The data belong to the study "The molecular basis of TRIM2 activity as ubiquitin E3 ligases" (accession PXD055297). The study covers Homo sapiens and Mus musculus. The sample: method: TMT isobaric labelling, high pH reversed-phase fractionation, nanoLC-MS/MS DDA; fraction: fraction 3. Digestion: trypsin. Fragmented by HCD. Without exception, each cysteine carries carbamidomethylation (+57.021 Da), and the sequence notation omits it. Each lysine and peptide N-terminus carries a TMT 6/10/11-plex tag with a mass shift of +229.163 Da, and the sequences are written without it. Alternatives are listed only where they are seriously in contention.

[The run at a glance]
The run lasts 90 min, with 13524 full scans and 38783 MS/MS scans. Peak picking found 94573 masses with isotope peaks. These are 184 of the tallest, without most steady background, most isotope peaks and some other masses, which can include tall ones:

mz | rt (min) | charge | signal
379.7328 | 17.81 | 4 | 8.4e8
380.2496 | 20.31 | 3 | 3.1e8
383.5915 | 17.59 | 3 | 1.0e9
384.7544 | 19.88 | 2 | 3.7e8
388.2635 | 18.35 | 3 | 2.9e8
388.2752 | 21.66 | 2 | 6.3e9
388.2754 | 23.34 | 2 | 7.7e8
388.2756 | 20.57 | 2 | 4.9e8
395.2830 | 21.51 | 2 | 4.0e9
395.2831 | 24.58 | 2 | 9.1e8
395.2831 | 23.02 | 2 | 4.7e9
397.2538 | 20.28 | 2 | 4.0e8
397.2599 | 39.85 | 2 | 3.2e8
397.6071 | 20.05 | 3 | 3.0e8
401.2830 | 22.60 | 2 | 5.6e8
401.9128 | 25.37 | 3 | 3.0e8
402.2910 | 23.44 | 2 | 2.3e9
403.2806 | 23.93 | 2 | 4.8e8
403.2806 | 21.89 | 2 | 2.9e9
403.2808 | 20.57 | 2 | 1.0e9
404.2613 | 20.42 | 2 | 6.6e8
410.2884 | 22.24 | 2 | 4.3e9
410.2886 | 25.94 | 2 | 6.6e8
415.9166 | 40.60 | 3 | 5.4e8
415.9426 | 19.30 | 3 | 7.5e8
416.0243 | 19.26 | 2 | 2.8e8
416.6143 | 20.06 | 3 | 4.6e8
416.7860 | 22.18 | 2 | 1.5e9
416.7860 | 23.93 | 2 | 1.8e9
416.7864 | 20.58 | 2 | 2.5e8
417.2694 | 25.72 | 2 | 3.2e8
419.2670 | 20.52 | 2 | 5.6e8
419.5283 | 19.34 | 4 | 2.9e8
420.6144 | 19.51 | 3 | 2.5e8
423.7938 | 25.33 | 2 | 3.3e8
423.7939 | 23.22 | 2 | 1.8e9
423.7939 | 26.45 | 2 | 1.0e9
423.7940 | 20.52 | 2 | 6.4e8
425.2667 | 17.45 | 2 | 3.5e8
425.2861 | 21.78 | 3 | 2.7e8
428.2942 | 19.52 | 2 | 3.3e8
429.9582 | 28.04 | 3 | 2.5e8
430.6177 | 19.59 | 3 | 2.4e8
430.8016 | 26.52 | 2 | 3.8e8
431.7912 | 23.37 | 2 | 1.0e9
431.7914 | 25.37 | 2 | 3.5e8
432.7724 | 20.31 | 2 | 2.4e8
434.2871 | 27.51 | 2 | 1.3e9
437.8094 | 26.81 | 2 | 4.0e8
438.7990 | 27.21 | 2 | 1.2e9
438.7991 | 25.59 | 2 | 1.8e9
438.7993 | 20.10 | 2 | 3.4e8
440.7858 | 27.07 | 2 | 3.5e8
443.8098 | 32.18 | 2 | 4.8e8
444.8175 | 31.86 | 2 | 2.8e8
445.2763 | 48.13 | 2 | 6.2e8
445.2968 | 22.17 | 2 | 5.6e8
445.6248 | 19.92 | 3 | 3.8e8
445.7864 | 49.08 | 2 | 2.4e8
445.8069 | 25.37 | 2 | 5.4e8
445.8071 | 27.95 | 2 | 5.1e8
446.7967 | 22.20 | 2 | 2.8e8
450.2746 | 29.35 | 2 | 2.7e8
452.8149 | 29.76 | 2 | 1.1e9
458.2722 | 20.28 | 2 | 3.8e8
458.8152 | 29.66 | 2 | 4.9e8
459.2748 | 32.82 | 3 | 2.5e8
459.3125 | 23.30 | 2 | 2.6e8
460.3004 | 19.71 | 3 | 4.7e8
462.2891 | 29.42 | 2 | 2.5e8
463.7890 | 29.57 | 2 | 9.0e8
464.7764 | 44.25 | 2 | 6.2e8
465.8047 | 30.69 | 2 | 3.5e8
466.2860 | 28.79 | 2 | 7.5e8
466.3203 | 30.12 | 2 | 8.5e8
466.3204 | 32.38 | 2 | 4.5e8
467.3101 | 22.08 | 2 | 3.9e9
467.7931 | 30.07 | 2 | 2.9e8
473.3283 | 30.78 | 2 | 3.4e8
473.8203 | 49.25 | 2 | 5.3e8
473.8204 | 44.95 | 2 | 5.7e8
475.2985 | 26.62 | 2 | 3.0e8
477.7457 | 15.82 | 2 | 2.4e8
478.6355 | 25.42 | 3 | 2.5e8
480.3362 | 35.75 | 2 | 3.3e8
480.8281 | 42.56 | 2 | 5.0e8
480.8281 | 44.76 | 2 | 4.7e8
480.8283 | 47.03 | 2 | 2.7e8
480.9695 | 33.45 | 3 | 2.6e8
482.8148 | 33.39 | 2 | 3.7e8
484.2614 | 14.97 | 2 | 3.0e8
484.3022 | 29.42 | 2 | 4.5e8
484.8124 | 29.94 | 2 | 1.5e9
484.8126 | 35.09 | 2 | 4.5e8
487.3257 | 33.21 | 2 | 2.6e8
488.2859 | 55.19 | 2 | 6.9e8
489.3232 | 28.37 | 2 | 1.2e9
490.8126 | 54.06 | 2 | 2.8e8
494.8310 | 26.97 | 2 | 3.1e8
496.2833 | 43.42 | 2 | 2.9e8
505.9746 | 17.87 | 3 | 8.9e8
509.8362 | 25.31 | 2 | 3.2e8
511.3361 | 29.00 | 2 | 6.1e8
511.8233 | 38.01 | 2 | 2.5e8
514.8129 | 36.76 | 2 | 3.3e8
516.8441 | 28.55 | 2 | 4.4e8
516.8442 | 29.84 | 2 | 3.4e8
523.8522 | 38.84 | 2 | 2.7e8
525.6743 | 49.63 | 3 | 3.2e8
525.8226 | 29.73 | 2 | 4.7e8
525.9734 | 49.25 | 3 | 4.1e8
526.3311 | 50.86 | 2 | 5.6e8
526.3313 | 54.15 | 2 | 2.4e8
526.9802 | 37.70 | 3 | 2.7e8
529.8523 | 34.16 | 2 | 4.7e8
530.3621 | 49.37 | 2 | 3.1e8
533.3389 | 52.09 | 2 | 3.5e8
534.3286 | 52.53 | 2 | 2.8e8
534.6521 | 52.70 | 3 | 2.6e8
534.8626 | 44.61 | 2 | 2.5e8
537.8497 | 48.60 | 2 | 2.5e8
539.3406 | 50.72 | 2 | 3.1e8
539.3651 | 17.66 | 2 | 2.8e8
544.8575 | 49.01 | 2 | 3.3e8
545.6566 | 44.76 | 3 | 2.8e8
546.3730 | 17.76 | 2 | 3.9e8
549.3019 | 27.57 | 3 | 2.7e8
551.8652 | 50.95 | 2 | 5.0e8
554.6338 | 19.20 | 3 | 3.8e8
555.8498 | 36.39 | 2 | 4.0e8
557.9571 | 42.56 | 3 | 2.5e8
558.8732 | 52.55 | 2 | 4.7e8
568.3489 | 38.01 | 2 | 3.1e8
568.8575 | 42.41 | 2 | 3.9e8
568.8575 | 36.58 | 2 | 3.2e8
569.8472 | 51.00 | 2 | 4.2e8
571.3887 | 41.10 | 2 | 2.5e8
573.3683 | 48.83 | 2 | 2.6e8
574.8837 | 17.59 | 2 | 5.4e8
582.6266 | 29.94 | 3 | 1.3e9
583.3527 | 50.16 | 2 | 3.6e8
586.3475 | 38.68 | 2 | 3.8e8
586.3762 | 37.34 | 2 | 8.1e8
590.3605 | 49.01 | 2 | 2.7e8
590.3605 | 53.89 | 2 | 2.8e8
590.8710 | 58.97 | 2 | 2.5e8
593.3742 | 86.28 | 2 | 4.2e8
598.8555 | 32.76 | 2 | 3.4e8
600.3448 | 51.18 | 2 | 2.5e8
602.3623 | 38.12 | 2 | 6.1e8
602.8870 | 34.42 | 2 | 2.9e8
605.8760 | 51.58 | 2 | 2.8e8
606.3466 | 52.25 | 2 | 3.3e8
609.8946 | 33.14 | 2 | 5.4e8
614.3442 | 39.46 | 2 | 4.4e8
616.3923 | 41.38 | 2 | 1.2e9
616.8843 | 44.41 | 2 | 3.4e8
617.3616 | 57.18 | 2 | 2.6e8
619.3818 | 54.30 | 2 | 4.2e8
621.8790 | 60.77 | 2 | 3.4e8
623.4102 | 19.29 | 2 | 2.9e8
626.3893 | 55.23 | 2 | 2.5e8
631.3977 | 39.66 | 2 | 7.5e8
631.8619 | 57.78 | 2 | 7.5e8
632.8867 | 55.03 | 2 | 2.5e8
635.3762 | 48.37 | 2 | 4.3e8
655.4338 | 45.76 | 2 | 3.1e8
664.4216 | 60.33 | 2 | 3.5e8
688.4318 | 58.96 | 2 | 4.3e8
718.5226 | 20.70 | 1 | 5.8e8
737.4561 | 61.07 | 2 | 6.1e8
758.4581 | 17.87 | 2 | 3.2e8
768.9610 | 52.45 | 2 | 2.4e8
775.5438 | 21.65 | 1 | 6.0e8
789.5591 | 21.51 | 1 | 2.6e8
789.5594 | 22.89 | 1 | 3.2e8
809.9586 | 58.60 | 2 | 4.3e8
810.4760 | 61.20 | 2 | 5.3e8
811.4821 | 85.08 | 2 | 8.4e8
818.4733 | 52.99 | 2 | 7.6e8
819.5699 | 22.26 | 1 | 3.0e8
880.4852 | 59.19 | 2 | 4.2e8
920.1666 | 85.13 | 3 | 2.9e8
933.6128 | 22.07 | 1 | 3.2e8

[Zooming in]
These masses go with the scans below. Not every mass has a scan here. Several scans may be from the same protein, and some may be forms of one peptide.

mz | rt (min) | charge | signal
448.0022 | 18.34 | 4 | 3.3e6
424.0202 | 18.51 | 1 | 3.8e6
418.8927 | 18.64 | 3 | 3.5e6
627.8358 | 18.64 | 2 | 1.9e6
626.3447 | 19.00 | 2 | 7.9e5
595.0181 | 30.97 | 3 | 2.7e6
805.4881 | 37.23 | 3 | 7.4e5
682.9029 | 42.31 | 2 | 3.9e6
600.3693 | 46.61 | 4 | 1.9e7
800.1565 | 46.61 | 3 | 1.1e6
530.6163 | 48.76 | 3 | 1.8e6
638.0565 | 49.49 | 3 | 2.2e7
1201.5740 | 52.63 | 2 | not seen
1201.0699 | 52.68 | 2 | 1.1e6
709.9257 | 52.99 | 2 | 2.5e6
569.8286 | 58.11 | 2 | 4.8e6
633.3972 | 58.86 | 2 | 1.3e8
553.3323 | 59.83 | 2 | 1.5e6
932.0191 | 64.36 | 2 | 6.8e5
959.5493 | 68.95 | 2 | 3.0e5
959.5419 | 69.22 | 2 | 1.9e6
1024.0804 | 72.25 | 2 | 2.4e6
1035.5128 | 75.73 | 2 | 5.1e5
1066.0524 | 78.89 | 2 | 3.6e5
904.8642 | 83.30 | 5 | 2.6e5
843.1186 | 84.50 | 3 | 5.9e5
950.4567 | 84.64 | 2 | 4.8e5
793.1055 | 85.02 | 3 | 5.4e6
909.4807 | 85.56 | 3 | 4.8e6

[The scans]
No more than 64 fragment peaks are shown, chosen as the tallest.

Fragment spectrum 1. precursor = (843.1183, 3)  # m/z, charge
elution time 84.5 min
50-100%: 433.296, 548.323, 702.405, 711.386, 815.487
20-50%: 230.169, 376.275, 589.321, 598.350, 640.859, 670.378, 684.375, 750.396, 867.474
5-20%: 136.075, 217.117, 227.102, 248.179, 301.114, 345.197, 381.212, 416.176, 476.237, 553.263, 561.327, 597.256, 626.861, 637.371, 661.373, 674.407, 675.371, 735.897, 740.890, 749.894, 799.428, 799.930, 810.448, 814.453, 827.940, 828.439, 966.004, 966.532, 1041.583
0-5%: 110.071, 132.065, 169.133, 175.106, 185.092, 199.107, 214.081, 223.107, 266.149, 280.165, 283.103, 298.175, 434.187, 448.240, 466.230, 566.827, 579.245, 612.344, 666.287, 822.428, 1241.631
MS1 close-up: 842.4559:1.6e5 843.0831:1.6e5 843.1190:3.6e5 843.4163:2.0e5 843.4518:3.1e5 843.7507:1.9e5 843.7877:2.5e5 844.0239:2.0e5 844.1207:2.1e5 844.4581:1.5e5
Interpreted peaks: 376.275 [y1], 433.296 [y2], 345.197 [b1], 476.237 [b2], 589.321 [b3], 702.405 [b4], 815.487 [b5], 1041.583 [b7], 448.240 [a2], 561.327 [a3], 674.407 [a4], 136.075 [immonium Y], 230.169 [cleaved tag]
Leading candidate: DMIILPEM(ox)VGSMVGVYNGK
Assignment confidence: toss-up, 60%
Other contenders: DMIILPEMVGSM(ox)VGVYNGK, toss-up, 40%
Source protein: Small ribosomal subunit protein uS19 (Rps15, P62843)

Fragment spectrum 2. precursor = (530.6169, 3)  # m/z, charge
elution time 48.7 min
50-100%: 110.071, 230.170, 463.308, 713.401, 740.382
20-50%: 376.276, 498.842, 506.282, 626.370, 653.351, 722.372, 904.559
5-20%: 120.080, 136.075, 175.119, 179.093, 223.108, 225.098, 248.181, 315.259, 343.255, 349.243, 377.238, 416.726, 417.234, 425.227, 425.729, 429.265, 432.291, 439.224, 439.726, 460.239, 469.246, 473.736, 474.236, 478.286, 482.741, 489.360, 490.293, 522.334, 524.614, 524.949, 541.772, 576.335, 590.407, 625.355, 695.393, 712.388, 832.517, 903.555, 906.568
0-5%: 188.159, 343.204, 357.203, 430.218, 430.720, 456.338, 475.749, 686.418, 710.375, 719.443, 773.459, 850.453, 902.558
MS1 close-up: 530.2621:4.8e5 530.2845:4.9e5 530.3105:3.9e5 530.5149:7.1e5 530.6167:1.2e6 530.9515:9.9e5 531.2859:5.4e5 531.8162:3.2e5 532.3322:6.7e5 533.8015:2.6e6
Interpreted peaks: 376.276 [y1], 463.308 [y2], 626.370 [y3], 713.401 [y4], 357.203 [y4++], 850.453 [y5], 425.729 [y5++], 469.246 [y6++], 377.238 [b1], 506.282 [b2], 653.351 [b3], 740.382 [b4], 439.224 [b5++], 482.741 [b6++], 695.393 [y4-H2O], 416.726 [y5-H2O++], 460.239 [y6-H2O++], 722.372 [b4-H2O], 430.218 [b5-H2O++], 473.736 [b6-H2O++], 349.243 [a1], 478.286 [a2], 625.355 [a3], 712.388 [a4], 524.614 [p-H2O+++], 225.098 [internal SH], 110.071 [immonium H], 120.080 [immonium F], 136.075 [immonium Y], 230.170 [cleaved tag], 430.720 [b5-H2O++ 13C]
Leading candidate: FEFSHSYSK
Assignment confidence: near certain, 99%
Source protein: D-glucuronyl C5-epimerase (Glce, Q9EPS3)

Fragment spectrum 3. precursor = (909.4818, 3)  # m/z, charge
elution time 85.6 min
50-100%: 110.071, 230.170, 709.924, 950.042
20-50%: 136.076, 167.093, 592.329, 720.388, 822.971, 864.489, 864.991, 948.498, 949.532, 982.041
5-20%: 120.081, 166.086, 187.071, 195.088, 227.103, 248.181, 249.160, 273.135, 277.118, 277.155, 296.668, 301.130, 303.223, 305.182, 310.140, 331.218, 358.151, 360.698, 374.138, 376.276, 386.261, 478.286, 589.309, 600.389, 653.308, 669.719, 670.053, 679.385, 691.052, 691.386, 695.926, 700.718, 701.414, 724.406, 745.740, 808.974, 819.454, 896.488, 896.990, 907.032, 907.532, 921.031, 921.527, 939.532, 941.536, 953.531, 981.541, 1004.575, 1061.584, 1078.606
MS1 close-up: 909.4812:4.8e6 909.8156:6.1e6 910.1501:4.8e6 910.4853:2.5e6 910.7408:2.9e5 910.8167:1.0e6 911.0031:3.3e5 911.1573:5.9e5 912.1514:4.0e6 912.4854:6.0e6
Interpreted peaks: 166.086 [y1], 331.218 [b1], 478.286 [b2], 592.329 [b3], 720.388 [b4], 819.454 [b5], 948.498 [b6], 1061.584 [b7], 709.924 [b8++], 822.971 [b10++], 896.488 [b11++], 981.541 [b13++], 277.118 [y2-H2O], 701.414 [b8-NH3++], 303.223 [a1], 358.151 [internal GHY], 374.138 [internal PEM(ox)], 600.389 [internal EIK], 110.071 [immonium H], 120.081 [immonium F], 136.076 [immonium Y], 230.170 [cleaved tag], 896.990 [b11++ 13C], 982.041 [b13++ 13C]
Leading candidate: TFNQVEIKPEM(ox)IGHYLGEF
Assignment confidence: near certain, 99%
Source protein: Small ribosomal subunit protein uS19 (Rps15, P62843)

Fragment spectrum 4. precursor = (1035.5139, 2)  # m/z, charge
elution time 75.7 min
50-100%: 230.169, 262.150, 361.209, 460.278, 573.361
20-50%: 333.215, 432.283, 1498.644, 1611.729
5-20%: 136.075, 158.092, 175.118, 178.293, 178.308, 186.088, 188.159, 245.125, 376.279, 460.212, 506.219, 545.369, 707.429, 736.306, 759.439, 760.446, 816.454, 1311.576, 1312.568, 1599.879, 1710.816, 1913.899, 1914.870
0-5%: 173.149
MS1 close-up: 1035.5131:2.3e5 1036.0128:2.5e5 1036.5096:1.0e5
Interpreted peaks: 175.118 [y1], 262.150 [y2], 506.219 [y4], 736.306 [y6], 1311.576 [y12], 361.209 [b1], 460.278 [b2], 573.361 [b3], 759.439 [b4], 816.454 [b5], 158.092 [y1-NH3], 245.125 [y2-NH3], 333.215 [a1], 432.283 [a2], 545.369 [a3], 186.088 [internal AN], 136.075 [immonium Y], 230.169 [cleaved tag], 1312.568 [y12 13C]
Leading candidate: MVIWGANAYVTEEDSR
Assignment confidence: near certain, 99%
Source protein: Serine hydrolase BPHL (Bphl, Q8R164)

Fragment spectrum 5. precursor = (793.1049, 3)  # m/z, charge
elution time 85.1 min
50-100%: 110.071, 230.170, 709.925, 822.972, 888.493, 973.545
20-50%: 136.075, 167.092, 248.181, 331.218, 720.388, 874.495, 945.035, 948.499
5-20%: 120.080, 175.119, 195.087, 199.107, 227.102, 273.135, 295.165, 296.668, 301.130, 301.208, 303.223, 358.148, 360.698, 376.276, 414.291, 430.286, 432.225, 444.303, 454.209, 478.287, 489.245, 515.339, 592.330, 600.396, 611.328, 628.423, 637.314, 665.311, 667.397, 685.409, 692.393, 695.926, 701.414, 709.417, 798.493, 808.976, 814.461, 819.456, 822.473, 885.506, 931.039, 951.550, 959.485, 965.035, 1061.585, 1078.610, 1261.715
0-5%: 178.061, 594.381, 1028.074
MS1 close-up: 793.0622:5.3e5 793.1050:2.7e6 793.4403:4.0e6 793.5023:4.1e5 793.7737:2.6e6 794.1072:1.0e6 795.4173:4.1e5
Compared with scan 3, this peptide measures about 349.13 Da lighter. Recurring here: scan 3's b2, b3, b4, b5, b6, b7, b8++ and b10++.
Interpreted peaks: 295.165 [y2], 432.225 [y3], 489.245 [y4], 331.218 [b1], 478.287 [b2], 592.330 [b3], 720.388 [b4], 819.456 [b5], 948.499 [b6], 1061.585 [b7], 709.925 [b8++], 822.972 [b10++], 888.493 [b11++], 945.035 [b12++], 973.545 [b13++], 701.414 [b8-NH3++], 814.461 [b10-NH3++], 965.035 [b13-NH3++], 303.223 [a1], 692.393 [a4], 167.092 [internal GH-CO], 195.087 [internal GH], 199.107 [internal PE-CO], 227.102 [internal PE], 273.135 [internal HY-CO], 301.130 [internal HY], 600.396 [internal EIK], 665.311 [internal PEMIGH], 110.071 [immonium H], 120.080 [immonium F], 136.075 [immonium Y], 230.170 [cleaved tag]
Leading candidate: TFNQVEIKPEMIGHYL
Assignment confidence: near certain, 99%
Source protein: Small ribosomal subunit protein uS19 (Rps15, P62843)

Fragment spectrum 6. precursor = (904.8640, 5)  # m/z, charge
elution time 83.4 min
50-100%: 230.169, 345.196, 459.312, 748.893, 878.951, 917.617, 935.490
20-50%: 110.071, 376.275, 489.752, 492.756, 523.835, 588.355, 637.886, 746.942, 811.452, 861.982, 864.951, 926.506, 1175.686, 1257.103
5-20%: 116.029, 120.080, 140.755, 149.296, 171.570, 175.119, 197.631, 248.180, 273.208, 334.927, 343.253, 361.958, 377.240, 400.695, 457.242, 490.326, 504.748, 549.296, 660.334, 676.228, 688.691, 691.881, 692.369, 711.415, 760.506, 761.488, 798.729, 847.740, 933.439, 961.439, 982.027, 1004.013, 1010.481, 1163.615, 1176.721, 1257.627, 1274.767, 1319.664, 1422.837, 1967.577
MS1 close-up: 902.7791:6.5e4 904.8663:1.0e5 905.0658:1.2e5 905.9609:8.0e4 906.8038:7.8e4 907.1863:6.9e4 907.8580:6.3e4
Interpreted peaks: 376.275 [y1], 917.617 [y4], 459.312 [y4++], 523.835 [y5++], 1175.686 [y6], 588.355 [y6++], 1274.767 [y7], 637.886 [y7++], 711.415 [y8++], 746.942 [y9++], 811.452 [y10++], 861.982 [y11++], 926.506 [y12++], 345.196 [b1], 489.752 [b6++], 691.881 [b10++], 748.893 [b11++], 878.951 [b13++], 935.490 [b14++], 1004.013 [b15++], 688.691 [b16+++], 982.027 [y13-NH3++], 110.071 [immonium H], 120.080 [immonium F], 230.169 [cleaved tag]
Leading candidate: N(deam)GSFWRPPPLNPYLHGMSEEQETEAFVEEPSKK picked at isotope +1
Assignment confidence: very likely, 90%
Source protein: U2 snRNP-associated SURP motif-containing protein (U2surp, Q6NV83)

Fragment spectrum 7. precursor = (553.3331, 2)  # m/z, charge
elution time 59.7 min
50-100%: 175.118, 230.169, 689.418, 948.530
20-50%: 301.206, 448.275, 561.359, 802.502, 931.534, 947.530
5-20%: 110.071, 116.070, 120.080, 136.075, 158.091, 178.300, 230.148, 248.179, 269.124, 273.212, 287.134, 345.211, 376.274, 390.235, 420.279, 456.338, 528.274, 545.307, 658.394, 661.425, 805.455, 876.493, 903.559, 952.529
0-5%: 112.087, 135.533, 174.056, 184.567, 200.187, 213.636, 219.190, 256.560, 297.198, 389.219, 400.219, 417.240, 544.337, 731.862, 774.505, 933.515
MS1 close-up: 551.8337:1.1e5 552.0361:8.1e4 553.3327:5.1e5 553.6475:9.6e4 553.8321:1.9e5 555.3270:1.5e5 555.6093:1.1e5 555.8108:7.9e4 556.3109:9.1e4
Interpreted peaks: 175.118 [y1], 417.240 [y3], 545.307 [y4], 658.394 [y5], 805.455 [y6], 301.206 [b1], 448.275 [b2], 561.359 [b3], 689.418 [b4], 802.502 [b5], 931.534 [b6], 158.091 [y1-NH3], 287.134 [y2-NH3], 400.219 [y3-NH3], 528.274 [y4-NH3], 273.212 [a1], 420.279 [a2], 661.425 [a4], 774.505 [a5], 389.219 [internal FLQ], 112.087 [immonium R-NH3], 120.080 [immonium F], 230.169 [cleaved tag]
Leading candidate: AFLQLER
Assignment confidence: near certain, 99%
Source protein: Testis-specific Y-encoded-like protein 4 (Tspyl4, Q8VD63)

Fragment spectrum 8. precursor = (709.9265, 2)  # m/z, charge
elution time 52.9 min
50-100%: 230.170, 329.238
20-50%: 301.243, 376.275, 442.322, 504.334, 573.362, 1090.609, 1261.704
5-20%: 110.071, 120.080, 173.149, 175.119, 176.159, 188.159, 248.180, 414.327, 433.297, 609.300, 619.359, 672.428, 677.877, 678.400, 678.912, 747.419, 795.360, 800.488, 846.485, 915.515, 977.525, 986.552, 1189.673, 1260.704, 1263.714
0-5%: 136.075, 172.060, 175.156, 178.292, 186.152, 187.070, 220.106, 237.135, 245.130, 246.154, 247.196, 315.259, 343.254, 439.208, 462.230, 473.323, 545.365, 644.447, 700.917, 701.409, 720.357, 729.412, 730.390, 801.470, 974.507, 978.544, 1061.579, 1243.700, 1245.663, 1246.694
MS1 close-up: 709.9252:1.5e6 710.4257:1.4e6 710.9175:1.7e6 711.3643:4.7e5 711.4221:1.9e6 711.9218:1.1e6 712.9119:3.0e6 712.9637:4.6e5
Interpreted peaks: 376.275 [y1], 433.297 [y2], 504.334 [y3], 619.359 [y4], 747.419 [y5], 846.485 [y6], 977.525 [y7], 1090.609 [y8], 329.238 [b1], 442.322 [b2], 573.362 [b3], 672.428 [b4], 800.488 [b5], 915.515 [b6], 986.552 [b7], 729.412 [y5-H2O], 730.390 [y5-NH3], 301.243 [a1], 414.327 [a2], 545.365 [a3], 700.917 [p-H2O++], 701.409 [p-NH3++], 187.070 [internal DA], 245.130 [internal IM], 230.170 [cleaved tag]
Leading candidate: VIMVQDAGK
Assignment confidence: near certain, 99%
Source protein: Protein ECT2 (Ect2, Q07139)

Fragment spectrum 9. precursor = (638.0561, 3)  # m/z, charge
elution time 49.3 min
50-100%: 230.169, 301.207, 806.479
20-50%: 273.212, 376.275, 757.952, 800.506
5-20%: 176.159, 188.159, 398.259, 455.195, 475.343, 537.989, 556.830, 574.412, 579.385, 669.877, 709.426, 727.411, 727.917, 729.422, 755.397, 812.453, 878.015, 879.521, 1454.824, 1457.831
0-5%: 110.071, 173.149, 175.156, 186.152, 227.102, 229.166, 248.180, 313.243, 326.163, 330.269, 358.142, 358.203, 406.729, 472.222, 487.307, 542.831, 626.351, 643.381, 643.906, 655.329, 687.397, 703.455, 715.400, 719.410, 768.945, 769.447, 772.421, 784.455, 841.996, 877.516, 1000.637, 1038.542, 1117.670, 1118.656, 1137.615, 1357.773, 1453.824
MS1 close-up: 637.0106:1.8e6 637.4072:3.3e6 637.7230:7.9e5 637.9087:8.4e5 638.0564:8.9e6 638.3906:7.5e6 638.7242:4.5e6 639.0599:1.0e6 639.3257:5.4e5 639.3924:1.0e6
Interpreted peaks: 376.275 [y1], 475.343 [y2], 574.412 [y3], 703.455 [y4], 800.506 [y5], 579.385 [y6++], 643.906 [y7++], 709.426 [y8++], 757.952 [y9++], 806.479 [y10++], 537.989 [y10+++], 301.207 [b1], 398.259 [b2], 626.351 [b4], 755.397 [b5], 556.830 [b6++], 669.877 [b8++], 719.410 [b9++], 768.945 [b10++], 273.212 [a1], 227.102 [internal PE], 358.142 [internal PME], 455.195 [internal PPME], 487.307 [internal EK], 715.400 [internal PMEK], 812.453 [internal PPMEK], 230.169 [cleaved tag], 769.447 [b10++ 13C]
Leading candidate: APPMEKPEVVK
Assignment confidence: near certain, 99%
Source protein: Small ribosomal subunit protein uS19 (Rps15, P62843)

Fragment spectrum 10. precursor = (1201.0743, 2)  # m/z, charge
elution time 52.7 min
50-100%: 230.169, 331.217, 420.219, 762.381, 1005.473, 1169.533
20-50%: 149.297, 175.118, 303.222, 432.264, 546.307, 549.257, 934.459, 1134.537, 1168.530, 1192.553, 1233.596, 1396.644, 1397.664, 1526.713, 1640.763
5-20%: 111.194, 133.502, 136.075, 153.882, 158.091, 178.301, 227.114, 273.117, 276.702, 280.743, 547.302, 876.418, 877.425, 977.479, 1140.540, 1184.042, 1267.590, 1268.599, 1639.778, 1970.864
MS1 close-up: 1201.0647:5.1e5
Interpreted peaks: 175.118 [y1], 420.219 [y4], 549.257 [y5], 934.459 [y9], 1134.537 [y11], 1233.596 [y12], 1639.778 [y15], 331.217 [b1], 432.264 [b2], 546.307 [b3], 762.381 [b5], 876.418 [b6], 1005.473 [b7], 1168.530 [b8], 1267.590 [b9], 1396.644 [b10], 158.091 [y1-NH3], 303.222 [a1], 1140.540 [a8], 1192.553 [p-NH3++], 273.117 [internal ASN], 136.075 [immonium Y], 230.169 [cleaved tag], 877.425 [b6 13C], 1268.599 [b9 13C]
Leading candidate: TTNTDNEYVEASNAIEASSR
Assignment confidence: near certain, 99%
Source protein: Melanoma-associated antigen D1 (Tro, Q6DIC6)

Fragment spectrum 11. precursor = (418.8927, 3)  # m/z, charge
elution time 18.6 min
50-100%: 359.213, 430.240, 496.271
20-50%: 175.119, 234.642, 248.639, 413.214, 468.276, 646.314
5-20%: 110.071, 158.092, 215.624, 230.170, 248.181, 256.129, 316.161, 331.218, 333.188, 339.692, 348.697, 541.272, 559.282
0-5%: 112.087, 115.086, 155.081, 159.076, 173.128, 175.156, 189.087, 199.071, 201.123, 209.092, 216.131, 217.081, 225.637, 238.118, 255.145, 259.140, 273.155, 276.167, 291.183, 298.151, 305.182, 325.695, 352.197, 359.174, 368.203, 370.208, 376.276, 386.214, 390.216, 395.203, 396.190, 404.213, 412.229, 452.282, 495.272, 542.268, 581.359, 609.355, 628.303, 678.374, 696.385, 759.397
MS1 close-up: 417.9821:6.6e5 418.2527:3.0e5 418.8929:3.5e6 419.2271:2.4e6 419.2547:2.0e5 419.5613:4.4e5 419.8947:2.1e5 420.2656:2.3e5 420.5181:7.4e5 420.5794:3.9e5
Interpreted peaks: 175.119 [y1], 276.167 [y2], 333.188 [y3], 430.240 [y4], 215.624 [y4++], 559.282 [y5], 646.314 [y6], 759.397 [y7], 359.213 [b1], 496.271 [b2], 248.639 [b2++], 609.355 [b3], 305.182 [b3++], 696.385 [b4], 348.697 [b4++], 413.214 [b5++], 158.092 [y1-NH3], 259.140 [y2-NH3], 316.161 [y3-NH3], 412.229 [y4-H2O], 541.272 [y5-H2O], 628.303 [y6-H2O], 678.374 [b4-H2O], 339.692 [b4-H2O++], 404.213 [b5-H2O++], 331.218 [a1], 468.276 [a2], 581.359 [a3], 155.081 [internal PG], 159.076 [internal GT], 173.128 [internal LS-CO], 189.087 [internal SE-CO], 199.071 [internal SE-H2O], 201.123 [internal LS], 217.081 [internal SE], 238.118 [internal PGT-H2O], 256.129 [internal PGT], 110.071 [immonium H], 112.087 [immonium R-NH3], 230.170 [cleaved tag]
Leading candidate: EHLSEPGTR
Assignment confidence: near certain, 99%
Source protein: Phospholipase A-2-activating protein (Plaa, P27612)

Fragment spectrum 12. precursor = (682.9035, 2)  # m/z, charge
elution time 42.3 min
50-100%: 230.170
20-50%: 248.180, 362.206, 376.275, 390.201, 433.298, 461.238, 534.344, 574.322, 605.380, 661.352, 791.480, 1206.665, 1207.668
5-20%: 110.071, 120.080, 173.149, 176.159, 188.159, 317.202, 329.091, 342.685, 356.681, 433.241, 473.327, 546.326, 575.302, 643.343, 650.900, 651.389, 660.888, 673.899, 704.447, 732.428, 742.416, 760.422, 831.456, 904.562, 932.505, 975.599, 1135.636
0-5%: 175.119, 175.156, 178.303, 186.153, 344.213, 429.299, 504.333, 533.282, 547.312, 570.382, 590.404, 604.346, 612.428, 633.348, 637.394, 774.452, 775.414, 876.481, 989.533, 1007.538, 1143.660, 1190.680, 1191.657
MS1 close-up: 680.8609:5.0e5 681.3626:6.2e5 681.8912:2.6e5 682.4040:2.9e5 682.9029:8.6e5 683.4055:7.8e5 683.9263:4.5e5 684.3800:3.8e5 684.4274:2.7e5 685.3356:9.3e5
Interpreted peaks: 376.275 [y1], 433.298 [y2], 534.344 [y3], 605.380 [y4], 704.447 [y5], 791.480 [y6], 904.562 [y7], 975.599 [y8], 390.201 [b1], 461.238 [b2], 574.322 [b3], 661.352 [b4], 760.422 [b5], 831.456 [b6], 932.505 [b7], 989.533 [b8], 344.213 [y5-NH3++], 774.452 [y6-NH3], 643.343 [b4-H2O], 742.416 [b5-H2O], 362.206 [a1], 433.241 [a2], 546.326 [a3], 732.428 [a5], 673.899 [p-H2O++], 230.170 [cleaved tag]
Leading candidate: CAISVATGK
Assignment confidence: near certain, 99%
Source protein: Testis-specific Y-encoded-like protein 4 (Tspyl4, Q8VD63)

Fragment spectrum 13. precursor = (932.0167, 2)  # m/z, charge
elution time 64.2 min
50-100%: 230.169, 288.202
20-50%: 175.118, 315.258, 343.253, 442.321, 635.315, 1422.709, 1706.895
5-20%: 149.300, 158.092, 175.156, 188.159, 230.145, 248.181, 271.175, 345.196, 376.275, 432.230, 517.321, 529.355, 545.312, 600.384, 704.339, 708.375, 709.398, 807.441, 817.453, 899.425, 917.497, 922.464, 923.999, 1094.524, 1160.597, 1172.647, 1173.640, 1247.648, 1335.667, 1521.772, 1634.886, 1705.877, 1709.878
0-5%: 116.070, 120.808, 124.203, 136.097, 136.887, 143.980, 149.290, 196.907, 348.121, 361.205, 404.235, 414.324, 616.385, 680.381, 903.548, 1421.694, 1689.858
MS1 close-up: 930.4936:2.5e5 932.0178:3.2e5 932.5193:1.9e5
Interpreted peaks: 175.118 [y1], 288.202 [y2], 1160.597 [y11], 1247.648 [y12], 1421.694 [y14], 343.253 [b1], 442.321 [b2], 529.355 [b3], 616.385 [b4], 817.453 [b7], 1172.647 [b10], 158.092 [y1-NH3], 271.175 [y2-NH3], 315.258 [a1], 414.324 [a2], 230.169 [cleaved tag]
Leading candidate: LVSSSGGLQNAQFGIR
Assignment confidence: near certain, 99%
Source protein: N-acetylglucosamine-1-phosphodiester alpha-N-acetylglucosaminidase (Nagpa, Q8BJ48)

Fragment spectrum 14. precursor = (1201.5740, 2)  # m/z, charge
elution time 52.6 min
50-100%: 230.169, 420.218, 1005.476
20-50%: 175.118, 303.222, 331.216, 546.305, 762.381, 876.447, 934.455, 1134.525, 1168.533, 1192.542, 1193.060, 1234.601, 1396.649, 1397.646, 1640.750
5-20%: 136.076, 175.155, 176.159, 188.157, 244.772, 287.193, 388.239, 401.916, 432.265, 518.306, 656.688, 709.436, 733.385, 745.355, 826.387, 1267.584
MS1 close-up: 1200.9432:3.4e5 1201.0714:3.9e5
Interpreted peaks: 175.118 [y1], 420.218 [y4], 733.385 [y7], 934.455 [y9], 1134.525 [y11], 331.216 [b1], 432.265 [b2], 546.305 [b3], 762.381 [b5], 1005.476 [b7], 1168.533 [b8], 1267.584 [b9], 1396.649 [b10], 745.355 [b5-NH3], 303.222 [a1], 518.306 [a3], 1192.542 [p-NH3++], 136.076 [immonium Y], 230.169 [cleaved tag], 1397.646 [b10 13C]
Leading candidate: TTNTDNEYVEASNAIEASSR picked at isotope +1
Assignment confidence: likely, 80%
Other contenders: TTNTDNEYVEASN(deam)AIEASSR, long shot, 20%
Source protein: Melanoma-associated antigen D1 (Tro, Q6DIC6)

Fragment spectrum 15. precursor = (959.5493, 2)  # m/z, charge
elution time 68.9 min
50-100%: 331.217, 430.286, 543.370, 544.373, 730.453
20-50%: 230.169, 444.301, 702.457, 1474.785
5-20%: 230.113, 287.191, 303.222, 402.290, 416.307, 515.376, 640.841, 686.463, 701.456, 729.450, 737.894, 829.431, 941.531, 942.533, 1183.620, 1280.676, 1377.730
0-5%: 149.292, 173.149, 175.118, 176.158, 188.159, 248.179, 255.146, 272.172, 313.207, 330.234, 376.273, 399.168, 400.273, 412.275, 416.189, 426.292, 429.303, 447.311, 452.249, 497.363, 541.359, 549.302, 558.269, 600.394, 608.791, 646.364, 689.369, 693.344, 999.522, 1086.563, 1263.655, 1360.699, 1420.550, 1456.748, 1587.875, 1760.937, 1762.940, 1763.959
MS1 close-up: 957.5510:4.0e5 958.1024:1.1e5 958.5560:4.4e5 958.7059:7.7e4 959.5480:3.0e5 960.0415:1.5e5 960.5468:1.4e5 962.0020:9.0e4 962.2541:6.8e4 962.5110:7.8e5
Interpreted peaks: 175.118 [y1], 272.172 [y2], 829.431 [y7], 999.522 [y9], 1086.563 [y10], 1183.620 [y11], 1280.676 [y12], 640.841 [y12++], 1377.730 [y13], 689.369 [y13++], 1474.785 [y14], 737.894 [y14++], 1587.875 [y15], 331.217 [b1], 444.301 [b2], 541.359 [b3], 255.146 [y2-NH3], 1263.655 [y12-NH3], 1360.699 [y13-NH3], 1456.748 [y14-H2O], 426.292 [b2-H2O], 303.222 [a1], 416.307 [a2], 452.249 [internal PPSGL], 549.302 [internal PPPSGL], 558.269 [internal PFNAQ], 230.169 [cleaved tag]
Leading candidate: TLPPPPSGLPFNAQPR
Assignment confidence: very likely, 90%
Source protein: U2 snRNP-associated SURP motif-containing protein (U2surp, Q6NV83)

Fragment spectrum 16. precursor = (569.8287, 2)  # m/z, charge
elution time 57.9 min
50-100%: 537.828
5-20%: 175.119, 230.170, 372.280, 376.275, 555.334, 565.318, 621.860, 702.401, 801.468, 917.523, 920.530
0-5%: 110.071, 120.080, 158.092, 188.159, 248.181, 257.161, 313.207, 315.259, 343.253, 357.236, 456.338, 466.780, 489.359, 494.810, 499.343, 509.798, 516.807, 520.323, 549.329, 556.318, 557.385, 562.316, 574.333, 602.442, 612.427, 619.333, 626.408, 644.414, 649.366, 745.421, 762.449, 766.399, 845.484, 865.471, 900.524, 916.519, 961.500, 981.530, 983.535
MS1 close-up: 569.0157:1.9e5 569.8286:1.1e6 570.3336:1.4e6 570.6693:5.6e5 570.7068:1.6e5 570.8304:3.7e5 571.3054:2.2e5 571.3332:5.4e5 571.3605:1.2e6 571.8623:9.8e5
Interpreted peaks: 175.119 [y1], 520.323 [y4], 649.366 [y5], 762.449 [y6], 619.333 [b3], 766.399 [b4], 865.471 [b5], 158.092 [y1-NH3], 257.161 [y2-NH3], 745.421 [y6-NH3], 555.334 [b3-CH4SO], 702.401 [b4-CH4SO], 801.468 [b5-CH4SO], 537.828 [p-CH4SO++], 120.080 [immonium F], 230.170 [cleaved tag]
Leading candidate: M(ox)IEFVVR
Assignment confidence: very likely, 90%
Source protein: U2 snRNP-associated SURP motif-containing protein (U2surp, Q6NV83)

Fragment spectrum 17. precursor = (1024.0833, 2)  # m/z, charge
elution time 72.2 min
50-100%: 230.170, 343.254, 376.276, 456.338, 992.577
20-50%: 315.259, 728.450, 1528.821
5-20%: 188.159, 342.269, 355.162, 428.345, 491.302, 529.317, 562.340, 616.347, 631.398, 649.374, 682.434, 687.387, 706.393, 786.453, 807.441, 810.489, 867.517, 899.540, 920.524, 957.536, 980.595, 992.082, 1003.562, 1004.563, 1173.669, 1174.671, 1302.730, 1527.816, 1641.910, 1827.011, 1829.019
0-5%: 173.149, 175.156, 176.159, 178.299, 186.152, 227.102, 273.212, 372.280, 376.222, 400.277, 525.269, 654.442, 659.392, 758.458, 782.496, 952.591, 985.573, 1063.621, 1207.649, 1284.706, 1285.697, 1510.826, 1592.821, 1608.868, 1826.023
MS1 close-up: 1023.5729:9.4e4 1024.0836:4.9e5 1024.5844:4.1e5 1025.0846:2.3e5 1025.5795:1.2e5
Interpreted peaks: 376.276 [y1], 491.302 [y2], 562.340 [y3], 649.374 [y4], 706.393 [y5], 807.441 [y6], 920.524 [y7], 343.254 [b1], 456.338 [b2], 682.434 [b4], 810.489 [b5], 867.517 [b6], 980.595 [b7], 1003.562 [y8-CH4SO], 1173.669 [y10-CH4SO], 1527.816 [y13-CH4SO], 315.259 [a1], 428.345 [a2], 654.442 [a4], 782.496 [a5], 992.082 [p-CH4SO++], 227.102 [internal PE], 355.162 [internal PEQ], 525.269 [internal PEQGL], 230.170 [cleaved tag], 1004.563 [y8-CH4SO 13C], 1174.671 [y10-CH4SO 13C]
Leading candidate: ILPEQGLM(ox)LTGSADK
Assignment confidence: near certain, 99%
Source protein: Phospholipase A-2-activating protein (Plaa, P27612)

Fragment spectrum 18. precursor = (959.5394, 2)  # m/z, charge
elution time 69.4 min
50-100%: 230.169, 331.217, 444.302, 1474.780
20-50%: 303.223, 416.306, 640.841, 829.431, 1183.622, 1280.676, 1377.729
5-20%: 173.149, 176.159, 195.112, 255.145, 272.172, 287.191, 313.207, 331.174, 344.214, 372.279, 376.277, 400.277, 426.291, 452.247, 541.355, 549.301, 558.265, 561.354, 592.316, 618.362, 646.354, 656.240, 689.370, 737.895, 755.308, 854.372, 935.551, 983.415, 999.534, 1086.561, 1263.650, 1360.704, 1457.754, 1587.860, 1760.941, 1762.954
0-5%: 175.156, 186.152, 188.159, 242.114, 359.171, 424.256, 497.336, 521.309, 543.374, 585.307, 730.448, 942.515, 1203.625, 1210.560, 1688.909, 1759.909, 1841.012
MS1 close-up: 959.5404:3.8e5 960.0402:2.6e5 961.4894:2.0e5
Same precursor as scan 15 and at about the same time. The peaks in common include scan 15's y11, y12, y12++, y13, y13++, y14, y14++ and y15.
Interpreted peaks: 272.172 [y2], 585.307 [y5], 829.431 [y7], 942.515 [y8], 999.534 [y9], 1086.561 [y10], 1183.622 [y11], 592.316 [y11++], 1280.676 [y12], 640.841 [y12++], 1377.729 [y13], 689.370 [y13++], 1474.780 [y14], 737.895 [y14++], 1587.860 [y15], 331.217 [b1], 444.302 [b2], 541.355 [b3], 255.145 [y2-NH3], 1263.650 [y12-NH3], 1360.704 [y13-NH3], 1457.754 [y14-NH3], 426.291 [b2-H2O], 303.223 [a1], 416.306 [a2], 195.112 [internal PP], 242.114 [internal PSG], 359.171 [internal PFN], 452.247 [internal PPSGL], 549.301 [internal PPPSGL], 558.265 [internal PFNAQ], 230.169 [cleaved tag]
Leading candidate: TLPPPPSGLPFNAQPR
Assignment confidence: near certain, 99%
Source protein: U2 snRNP-associated SURP motif-containing protein (U2surp, Q6NV83)

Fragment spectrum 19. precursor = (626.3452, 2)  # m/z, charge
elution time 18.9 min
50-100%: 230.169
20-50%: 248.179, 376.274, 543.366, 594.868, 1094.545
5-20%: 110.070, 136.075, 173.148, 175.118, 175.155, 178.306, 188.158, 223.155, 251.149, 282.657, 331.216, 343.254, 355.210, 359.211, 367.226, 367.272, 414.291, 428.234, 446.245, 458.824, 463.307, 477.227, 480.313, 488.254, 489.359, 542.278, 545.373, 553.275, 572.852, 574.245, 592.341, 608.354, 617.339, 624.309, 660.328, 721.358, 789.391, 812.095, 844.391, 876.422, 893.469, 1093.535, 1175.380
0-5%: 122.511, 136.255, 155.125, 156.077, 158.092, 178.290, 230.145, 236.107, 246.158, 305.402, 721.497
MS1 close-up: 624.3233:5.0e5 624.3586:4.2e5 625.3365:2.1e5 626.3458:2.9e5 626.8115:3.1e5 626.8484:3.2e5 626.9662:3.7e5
Interpreted peaks: 376.274 [y1], 463.307 [y2], 592.341 [y3], 893.469 [y6], 359.211 [b1], 488.254 [b2], 660.328 [b4], 789.391 [b5], 876.422 [b6], 331.216 [a1], 617.339 [p-H2O++], 230.169 [cleaved tag]
Leading candidate: EEATESK
Assignment confidence: very likely, 90%
Source protein: U2 snRNP-associated SURP motif-containing protein (U2surp, Q6NV83)

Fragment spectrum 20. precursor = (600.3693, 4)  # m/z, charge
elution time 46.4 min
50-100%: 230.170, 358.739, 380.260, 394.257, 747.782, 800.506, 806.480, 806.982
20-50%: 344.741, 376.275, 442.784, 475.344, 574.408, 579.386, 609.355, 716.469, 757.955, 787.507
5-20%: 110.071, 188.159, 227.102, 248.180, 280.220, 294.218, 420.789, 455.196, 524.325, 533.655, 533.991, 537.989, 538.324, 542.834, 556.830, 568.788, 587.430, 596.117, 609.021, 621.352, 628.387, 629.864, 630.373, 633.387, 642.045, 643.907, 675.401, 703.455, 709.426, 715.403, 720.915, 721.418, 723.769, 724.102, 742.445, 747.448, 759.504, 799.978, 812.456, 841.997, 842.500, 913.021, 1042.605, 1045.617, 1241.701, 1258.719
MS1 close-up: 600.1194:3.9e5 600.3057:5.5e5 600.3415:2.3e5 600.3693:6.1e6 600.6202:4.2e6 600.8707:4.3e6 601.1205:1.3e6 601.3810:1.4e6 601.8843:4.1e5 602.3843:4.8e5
Compared with scan 9, the neutral mass is about 486.30 Da heavier. Shared peaks include that scan's y4, y5, y6++, y7++, y8++, y9++, y10++ and y10+++. Shifted by that mass, divided by the ion's charge: scan 9's b1 to 787.507 (b3 here), b5 to 1241.701 (b7 here), b6++ to 799.978 (b8++ here), b8++ to 913.021 (b10++ here).
Interpreted peaks: 376.275 [y1], 475.344 [y2], 574.408 [y3], 703.455 [y4], 800.506 [y5], 579.386 [y6++], 643.907 [y7++], 709.426 [y8++], 757.955 [y9++], 806.480 [y10++], 537.989 [y10+++], 841.997 [y11++], 587.430 [b1], 294.218 [b1++], 716.469 [b2], 358.739 [b2++], 787.507 [b3], 394.257 [b3++], 442.784 [b4++], 556.830 [b6++], 1241.701 [b7], 621.352 [b7++], 799.978 [b8++], 533.655 [b8+++], 913.021 [b10++], 609.021 [b10+++], 642.045 [b11+++], 596.117 [p-NH3++++], 227.102 [internal PE], 455.196 [internal PPME], 715.403 [internal PMEK], 812.456 [internal PPMEK], 230.170 [cleaved tag], 533.991 [b8+++ 13C], 538.324 [y10+++ 13C], 609.355 [b10+++ 13C], 806.982 [y10++ 13C], 842.500 [y11++ 13C]
Leading candidate: KEAPPMEKPEVVK
Assignment confidence: near certain, 99%
Source protein: Small ribosomal subunit protein uS19 (Rps15, P62843)

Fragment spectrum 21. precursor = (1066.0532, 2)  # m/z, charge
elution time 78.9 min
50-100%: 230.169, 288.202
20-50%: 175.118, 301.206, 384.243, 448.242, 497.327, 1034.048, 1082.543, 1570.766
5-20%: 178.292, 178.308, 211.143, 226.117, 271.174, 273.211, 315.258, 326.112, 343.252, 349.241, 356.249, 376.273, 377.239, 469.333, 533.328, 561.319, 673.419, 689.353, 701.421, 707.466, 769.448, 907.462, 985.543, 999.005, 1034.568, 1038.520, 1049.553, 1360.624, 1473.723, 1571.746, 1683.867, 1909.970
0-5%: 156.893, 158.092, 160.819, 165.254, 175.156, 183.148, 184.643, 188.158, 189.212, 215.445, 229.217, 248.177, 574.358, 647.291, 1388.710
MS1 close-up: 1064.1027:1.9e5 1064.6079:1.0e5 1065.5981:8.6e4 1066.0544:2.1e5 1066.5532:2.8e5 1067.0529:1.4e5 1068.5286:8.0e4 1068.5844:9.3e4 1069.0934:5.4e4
Interpreted peaks: 175.118 [y1], 288.202 [y2], 1082.543 [y10], 1360.624 [y12], 1473.723 [y13], 1570.766 [y14], 1683.867 [y15], 301.206 [b1], 448.242 [b2], 561.319 [b3], 1049.553 [b7], 158.092 [y1-NH3], 271.174 [y2-NH3], 907.462 [y8-NH3], 384.243 [b2-CH4SO], 497.327 [b3-CH4SO], 707.466 [b5-CH4SO], 273.211 [a1], 533.328 [a3], 1034.048 [p-CH4SO++], 183.148 [internal LP-CO], 211.143 [internal LP], 230.169 [cleaved tag]
Leading candidate: AM(ox)LPLYDTGSGTIYDLR
Assignment confidence: near certain, 99%
Source protein: D-glucuronyl C5-epimerase (Glce, Q9EPS3)

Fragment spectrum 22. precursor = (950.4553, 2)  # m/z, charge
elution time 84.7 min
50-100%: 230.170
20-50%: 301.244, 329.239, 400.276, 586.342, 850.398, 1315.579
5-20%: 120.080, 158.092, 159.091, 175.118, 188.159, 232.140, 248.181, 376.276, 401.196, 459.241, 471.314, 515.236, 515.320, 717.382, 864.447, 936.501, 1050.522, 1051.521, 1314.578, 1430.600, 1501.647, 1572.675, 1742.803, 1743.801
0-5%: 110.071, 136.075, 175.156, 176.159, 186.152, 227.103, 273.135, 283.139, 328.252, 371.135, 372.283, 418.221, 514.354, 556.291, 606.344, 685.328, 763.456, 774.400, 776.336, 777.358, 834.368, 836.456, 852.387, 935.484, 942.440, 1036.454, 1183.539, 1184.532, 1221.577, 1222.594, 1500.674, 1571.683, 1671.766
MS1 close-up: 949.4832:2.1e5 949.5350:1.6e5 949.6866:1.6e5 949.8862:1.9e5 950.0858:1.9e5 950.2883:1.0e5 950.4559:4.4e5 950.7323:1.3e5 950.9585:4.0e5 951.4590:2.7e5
Interpreted peaks: 175.118 [y1], 232.140 [y2], 418.221 [y3], 850.398 [y7], 1036.454 [y9], 1183.539 [y10], 1314.578 [y11], 1571.683 [y14], 329.239 [b1], 400.276 [b2], 471.314 [b3], 586.342 [b4], 717.382 [b5], 864.447 [b6], 935.484 [b7], 1050.522 [b8], 1221.577 [b10], 158.092 [y1-NH3], 401.196 [y3-NH3], 515.236 [y4-NH3], 776.336 [y6-NH3], 301.244 [a1], 372.283 [a2], 836.456 [a6], 120.080 [immonium F], 159.091 [immonium W], 230.170 [cleaved tag], 1051.521 [b8 13C]
Leading candidate: VAADMFADGNFNWGR
Assignment confidence: near certain, 99%
Source protein: Apoptosis regulator BAX (Bax, Q07813)

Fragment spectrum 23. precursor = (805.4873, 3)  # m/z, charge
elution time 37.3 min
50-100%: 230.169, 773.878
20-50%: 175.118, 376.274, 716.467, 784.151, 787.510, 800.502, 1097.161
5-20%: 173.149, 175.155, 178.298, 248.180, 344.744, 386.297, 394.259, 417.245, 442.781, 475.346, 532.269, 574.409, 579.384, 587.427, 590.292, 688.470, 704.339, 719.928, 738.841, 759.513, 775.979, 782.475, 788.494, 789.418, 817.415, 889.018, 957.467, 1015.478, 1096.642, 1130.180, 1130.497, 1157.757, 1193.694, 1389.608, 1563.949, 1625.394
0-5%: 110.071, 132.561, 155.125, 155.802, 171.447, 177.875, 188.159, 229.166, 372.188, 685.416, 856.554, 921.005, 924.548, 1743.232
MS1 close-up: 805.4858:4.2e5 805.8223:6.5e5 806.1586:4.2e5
Relative to scan 20, the neutral mass is about 15.99 Da heavier. Shared peaks include scan 20's b3, b3++, b4++, y1, y2, y3, y5 and y6++.
Interpreted peaks: 376.274 [y1], 475.346 [y2], 574.409 [y3], 800.502 [y5], 1157.757 [y6], 579.384 [y6++], 587.427 [b1], 716.467 [b2], 787.510 [b3], 394.259 [b3++], 442.781 [b4++], 1563.949 [y10-CH4SO], 1193.694 [b7-CH4SO], 688.470 [a2], 759.513 [a3], 784.151 [p-CH4SO+++], 230.169 [cleaved tag]
Leading candidate: KEAPPM(ox)EKPEVVK
Assignment confidence: near certain, 99%
Source protein: Small ribosomal subunit protein uS19 (Rps15, P62843)
Apparently also in the isolation window: GSTDNLM(ox)DDIER, charge 2, m/z 805.88; its peaks: 175.118 [y1], 417.245 [y3], 532.269 [y4], 590.292 [b4], 704.339 [b5]

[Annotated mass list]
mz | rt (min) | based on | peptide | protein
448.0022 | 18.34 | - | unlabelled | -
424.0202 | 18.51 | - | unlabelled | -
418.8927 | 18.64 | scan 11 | EHLSEPGTR | Plaa
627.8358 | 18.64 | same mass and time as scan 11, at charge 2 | EHLSEPGTR | Plaa
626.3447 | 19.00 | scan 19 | EEATESK | U2surp
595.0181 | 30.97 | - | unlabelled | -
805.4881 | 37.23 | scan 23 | KEAPPM(ox)EKPEVVK | Rps15
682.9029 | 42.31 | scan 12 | CAISVATGK | Tspyl4
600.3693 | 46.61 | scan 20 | KEAPPMEKPEVVK | Rps15
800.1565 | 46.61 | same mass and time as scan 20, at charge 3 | KEAPPMEKPEVVK | Rps15
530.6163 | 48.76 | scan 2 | FEFSHSYSK | Glce
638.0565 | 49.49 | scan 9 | APPMEKPEVVK | Rps15
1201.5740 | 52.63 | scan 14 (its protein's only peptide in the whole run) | TTNTDNEYVEASNAIEASSR picked at isotope +1 (uncertain) | Tro (rests on one peptide)
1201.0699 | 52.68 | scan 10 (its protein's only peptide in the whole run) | TTNTDNEYVEASNAIEASSR | Tro (rests on one peptide)
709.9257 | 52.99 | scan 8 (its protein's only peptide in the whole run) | VIMVQDAGK | Ect2 (rests on one peptide)
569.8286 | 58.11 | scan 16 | M(ox)IEFVVR | U2surp
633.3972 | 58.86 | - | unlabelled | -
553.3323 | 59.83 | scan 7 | AFLQLER | Tspyl4
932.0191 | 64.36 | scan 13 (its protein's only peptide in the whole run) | LVSSSGGLQNAQFGIR | Nagpa (rests on one peptide)
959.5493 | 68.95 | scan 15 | TLPPPPSGLPFNAQPR | U2surp
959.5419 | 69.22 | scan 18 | TLPPPPSGLPFNAQPR | U2surp
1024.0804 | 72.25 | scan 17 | ILPEQGLM(ox)LTGSADK | Plaa
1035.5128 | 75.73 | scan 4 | MVIWGANAYVTEEDSR | Bphl
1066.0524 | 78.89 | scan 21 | AM(ox)LPLYDTGSGTIYDLR | Glce
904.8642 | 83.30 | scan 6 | N(deam)GSFWRPPPLNPYLHGMSEEQETEAFVEEPSKK picked at isotope +1 | U2surp
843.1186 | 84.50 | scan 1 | DMIILPEM(ox)VGSMVGVYNGK (site uncertain) | Rps15
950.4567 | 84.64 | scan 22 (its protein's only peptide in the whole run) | VAADMFADGNFNWGR | Bax (rests on one peptide)
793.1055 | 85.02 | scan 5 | TFNQVEIKPEMIGHYL | Rps15
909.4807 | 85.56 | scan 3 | TFNQVEIKPEM(ox)IGHYLGEF | Rps15

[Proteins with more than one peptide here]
- Scans 1, 3, 5, 9, 20 and 23: 5 peptides of Small ribosomal subunit protein uS19 (Rps15, P62843). These scans cover residues 65-77 and 82-119 of its 145 residues.
- Scans 2 and 21: 2 peptides of D-glucuronyl C5-epimerase (Glce, Q9EPS3). These scans cover residues 152-160 and 548-564 of its 618 residues.
- Scans 6, 15, 16, 18 and 19: 4 peptides of U2 snRNP-associated SURP motif-containing protein (U2surp, Q6NV83). These scans cover residues 373-388, 434-440, 499-531 and 823-829 of its 1029 residues.
- Scans 7 and 12: 2 peptides of Testis-specific Y-encoded-like protein 4 (Tspyl4, Q8VD63). These scans cover residues 150-158 and 216-222 of its 406 residues.
- Scans 11 and 17: 2 peptides of Phospholipase A-2-activating protein (Plaa, P27612). These scans cover residues 159-173 and 341-349 of its 794 residues.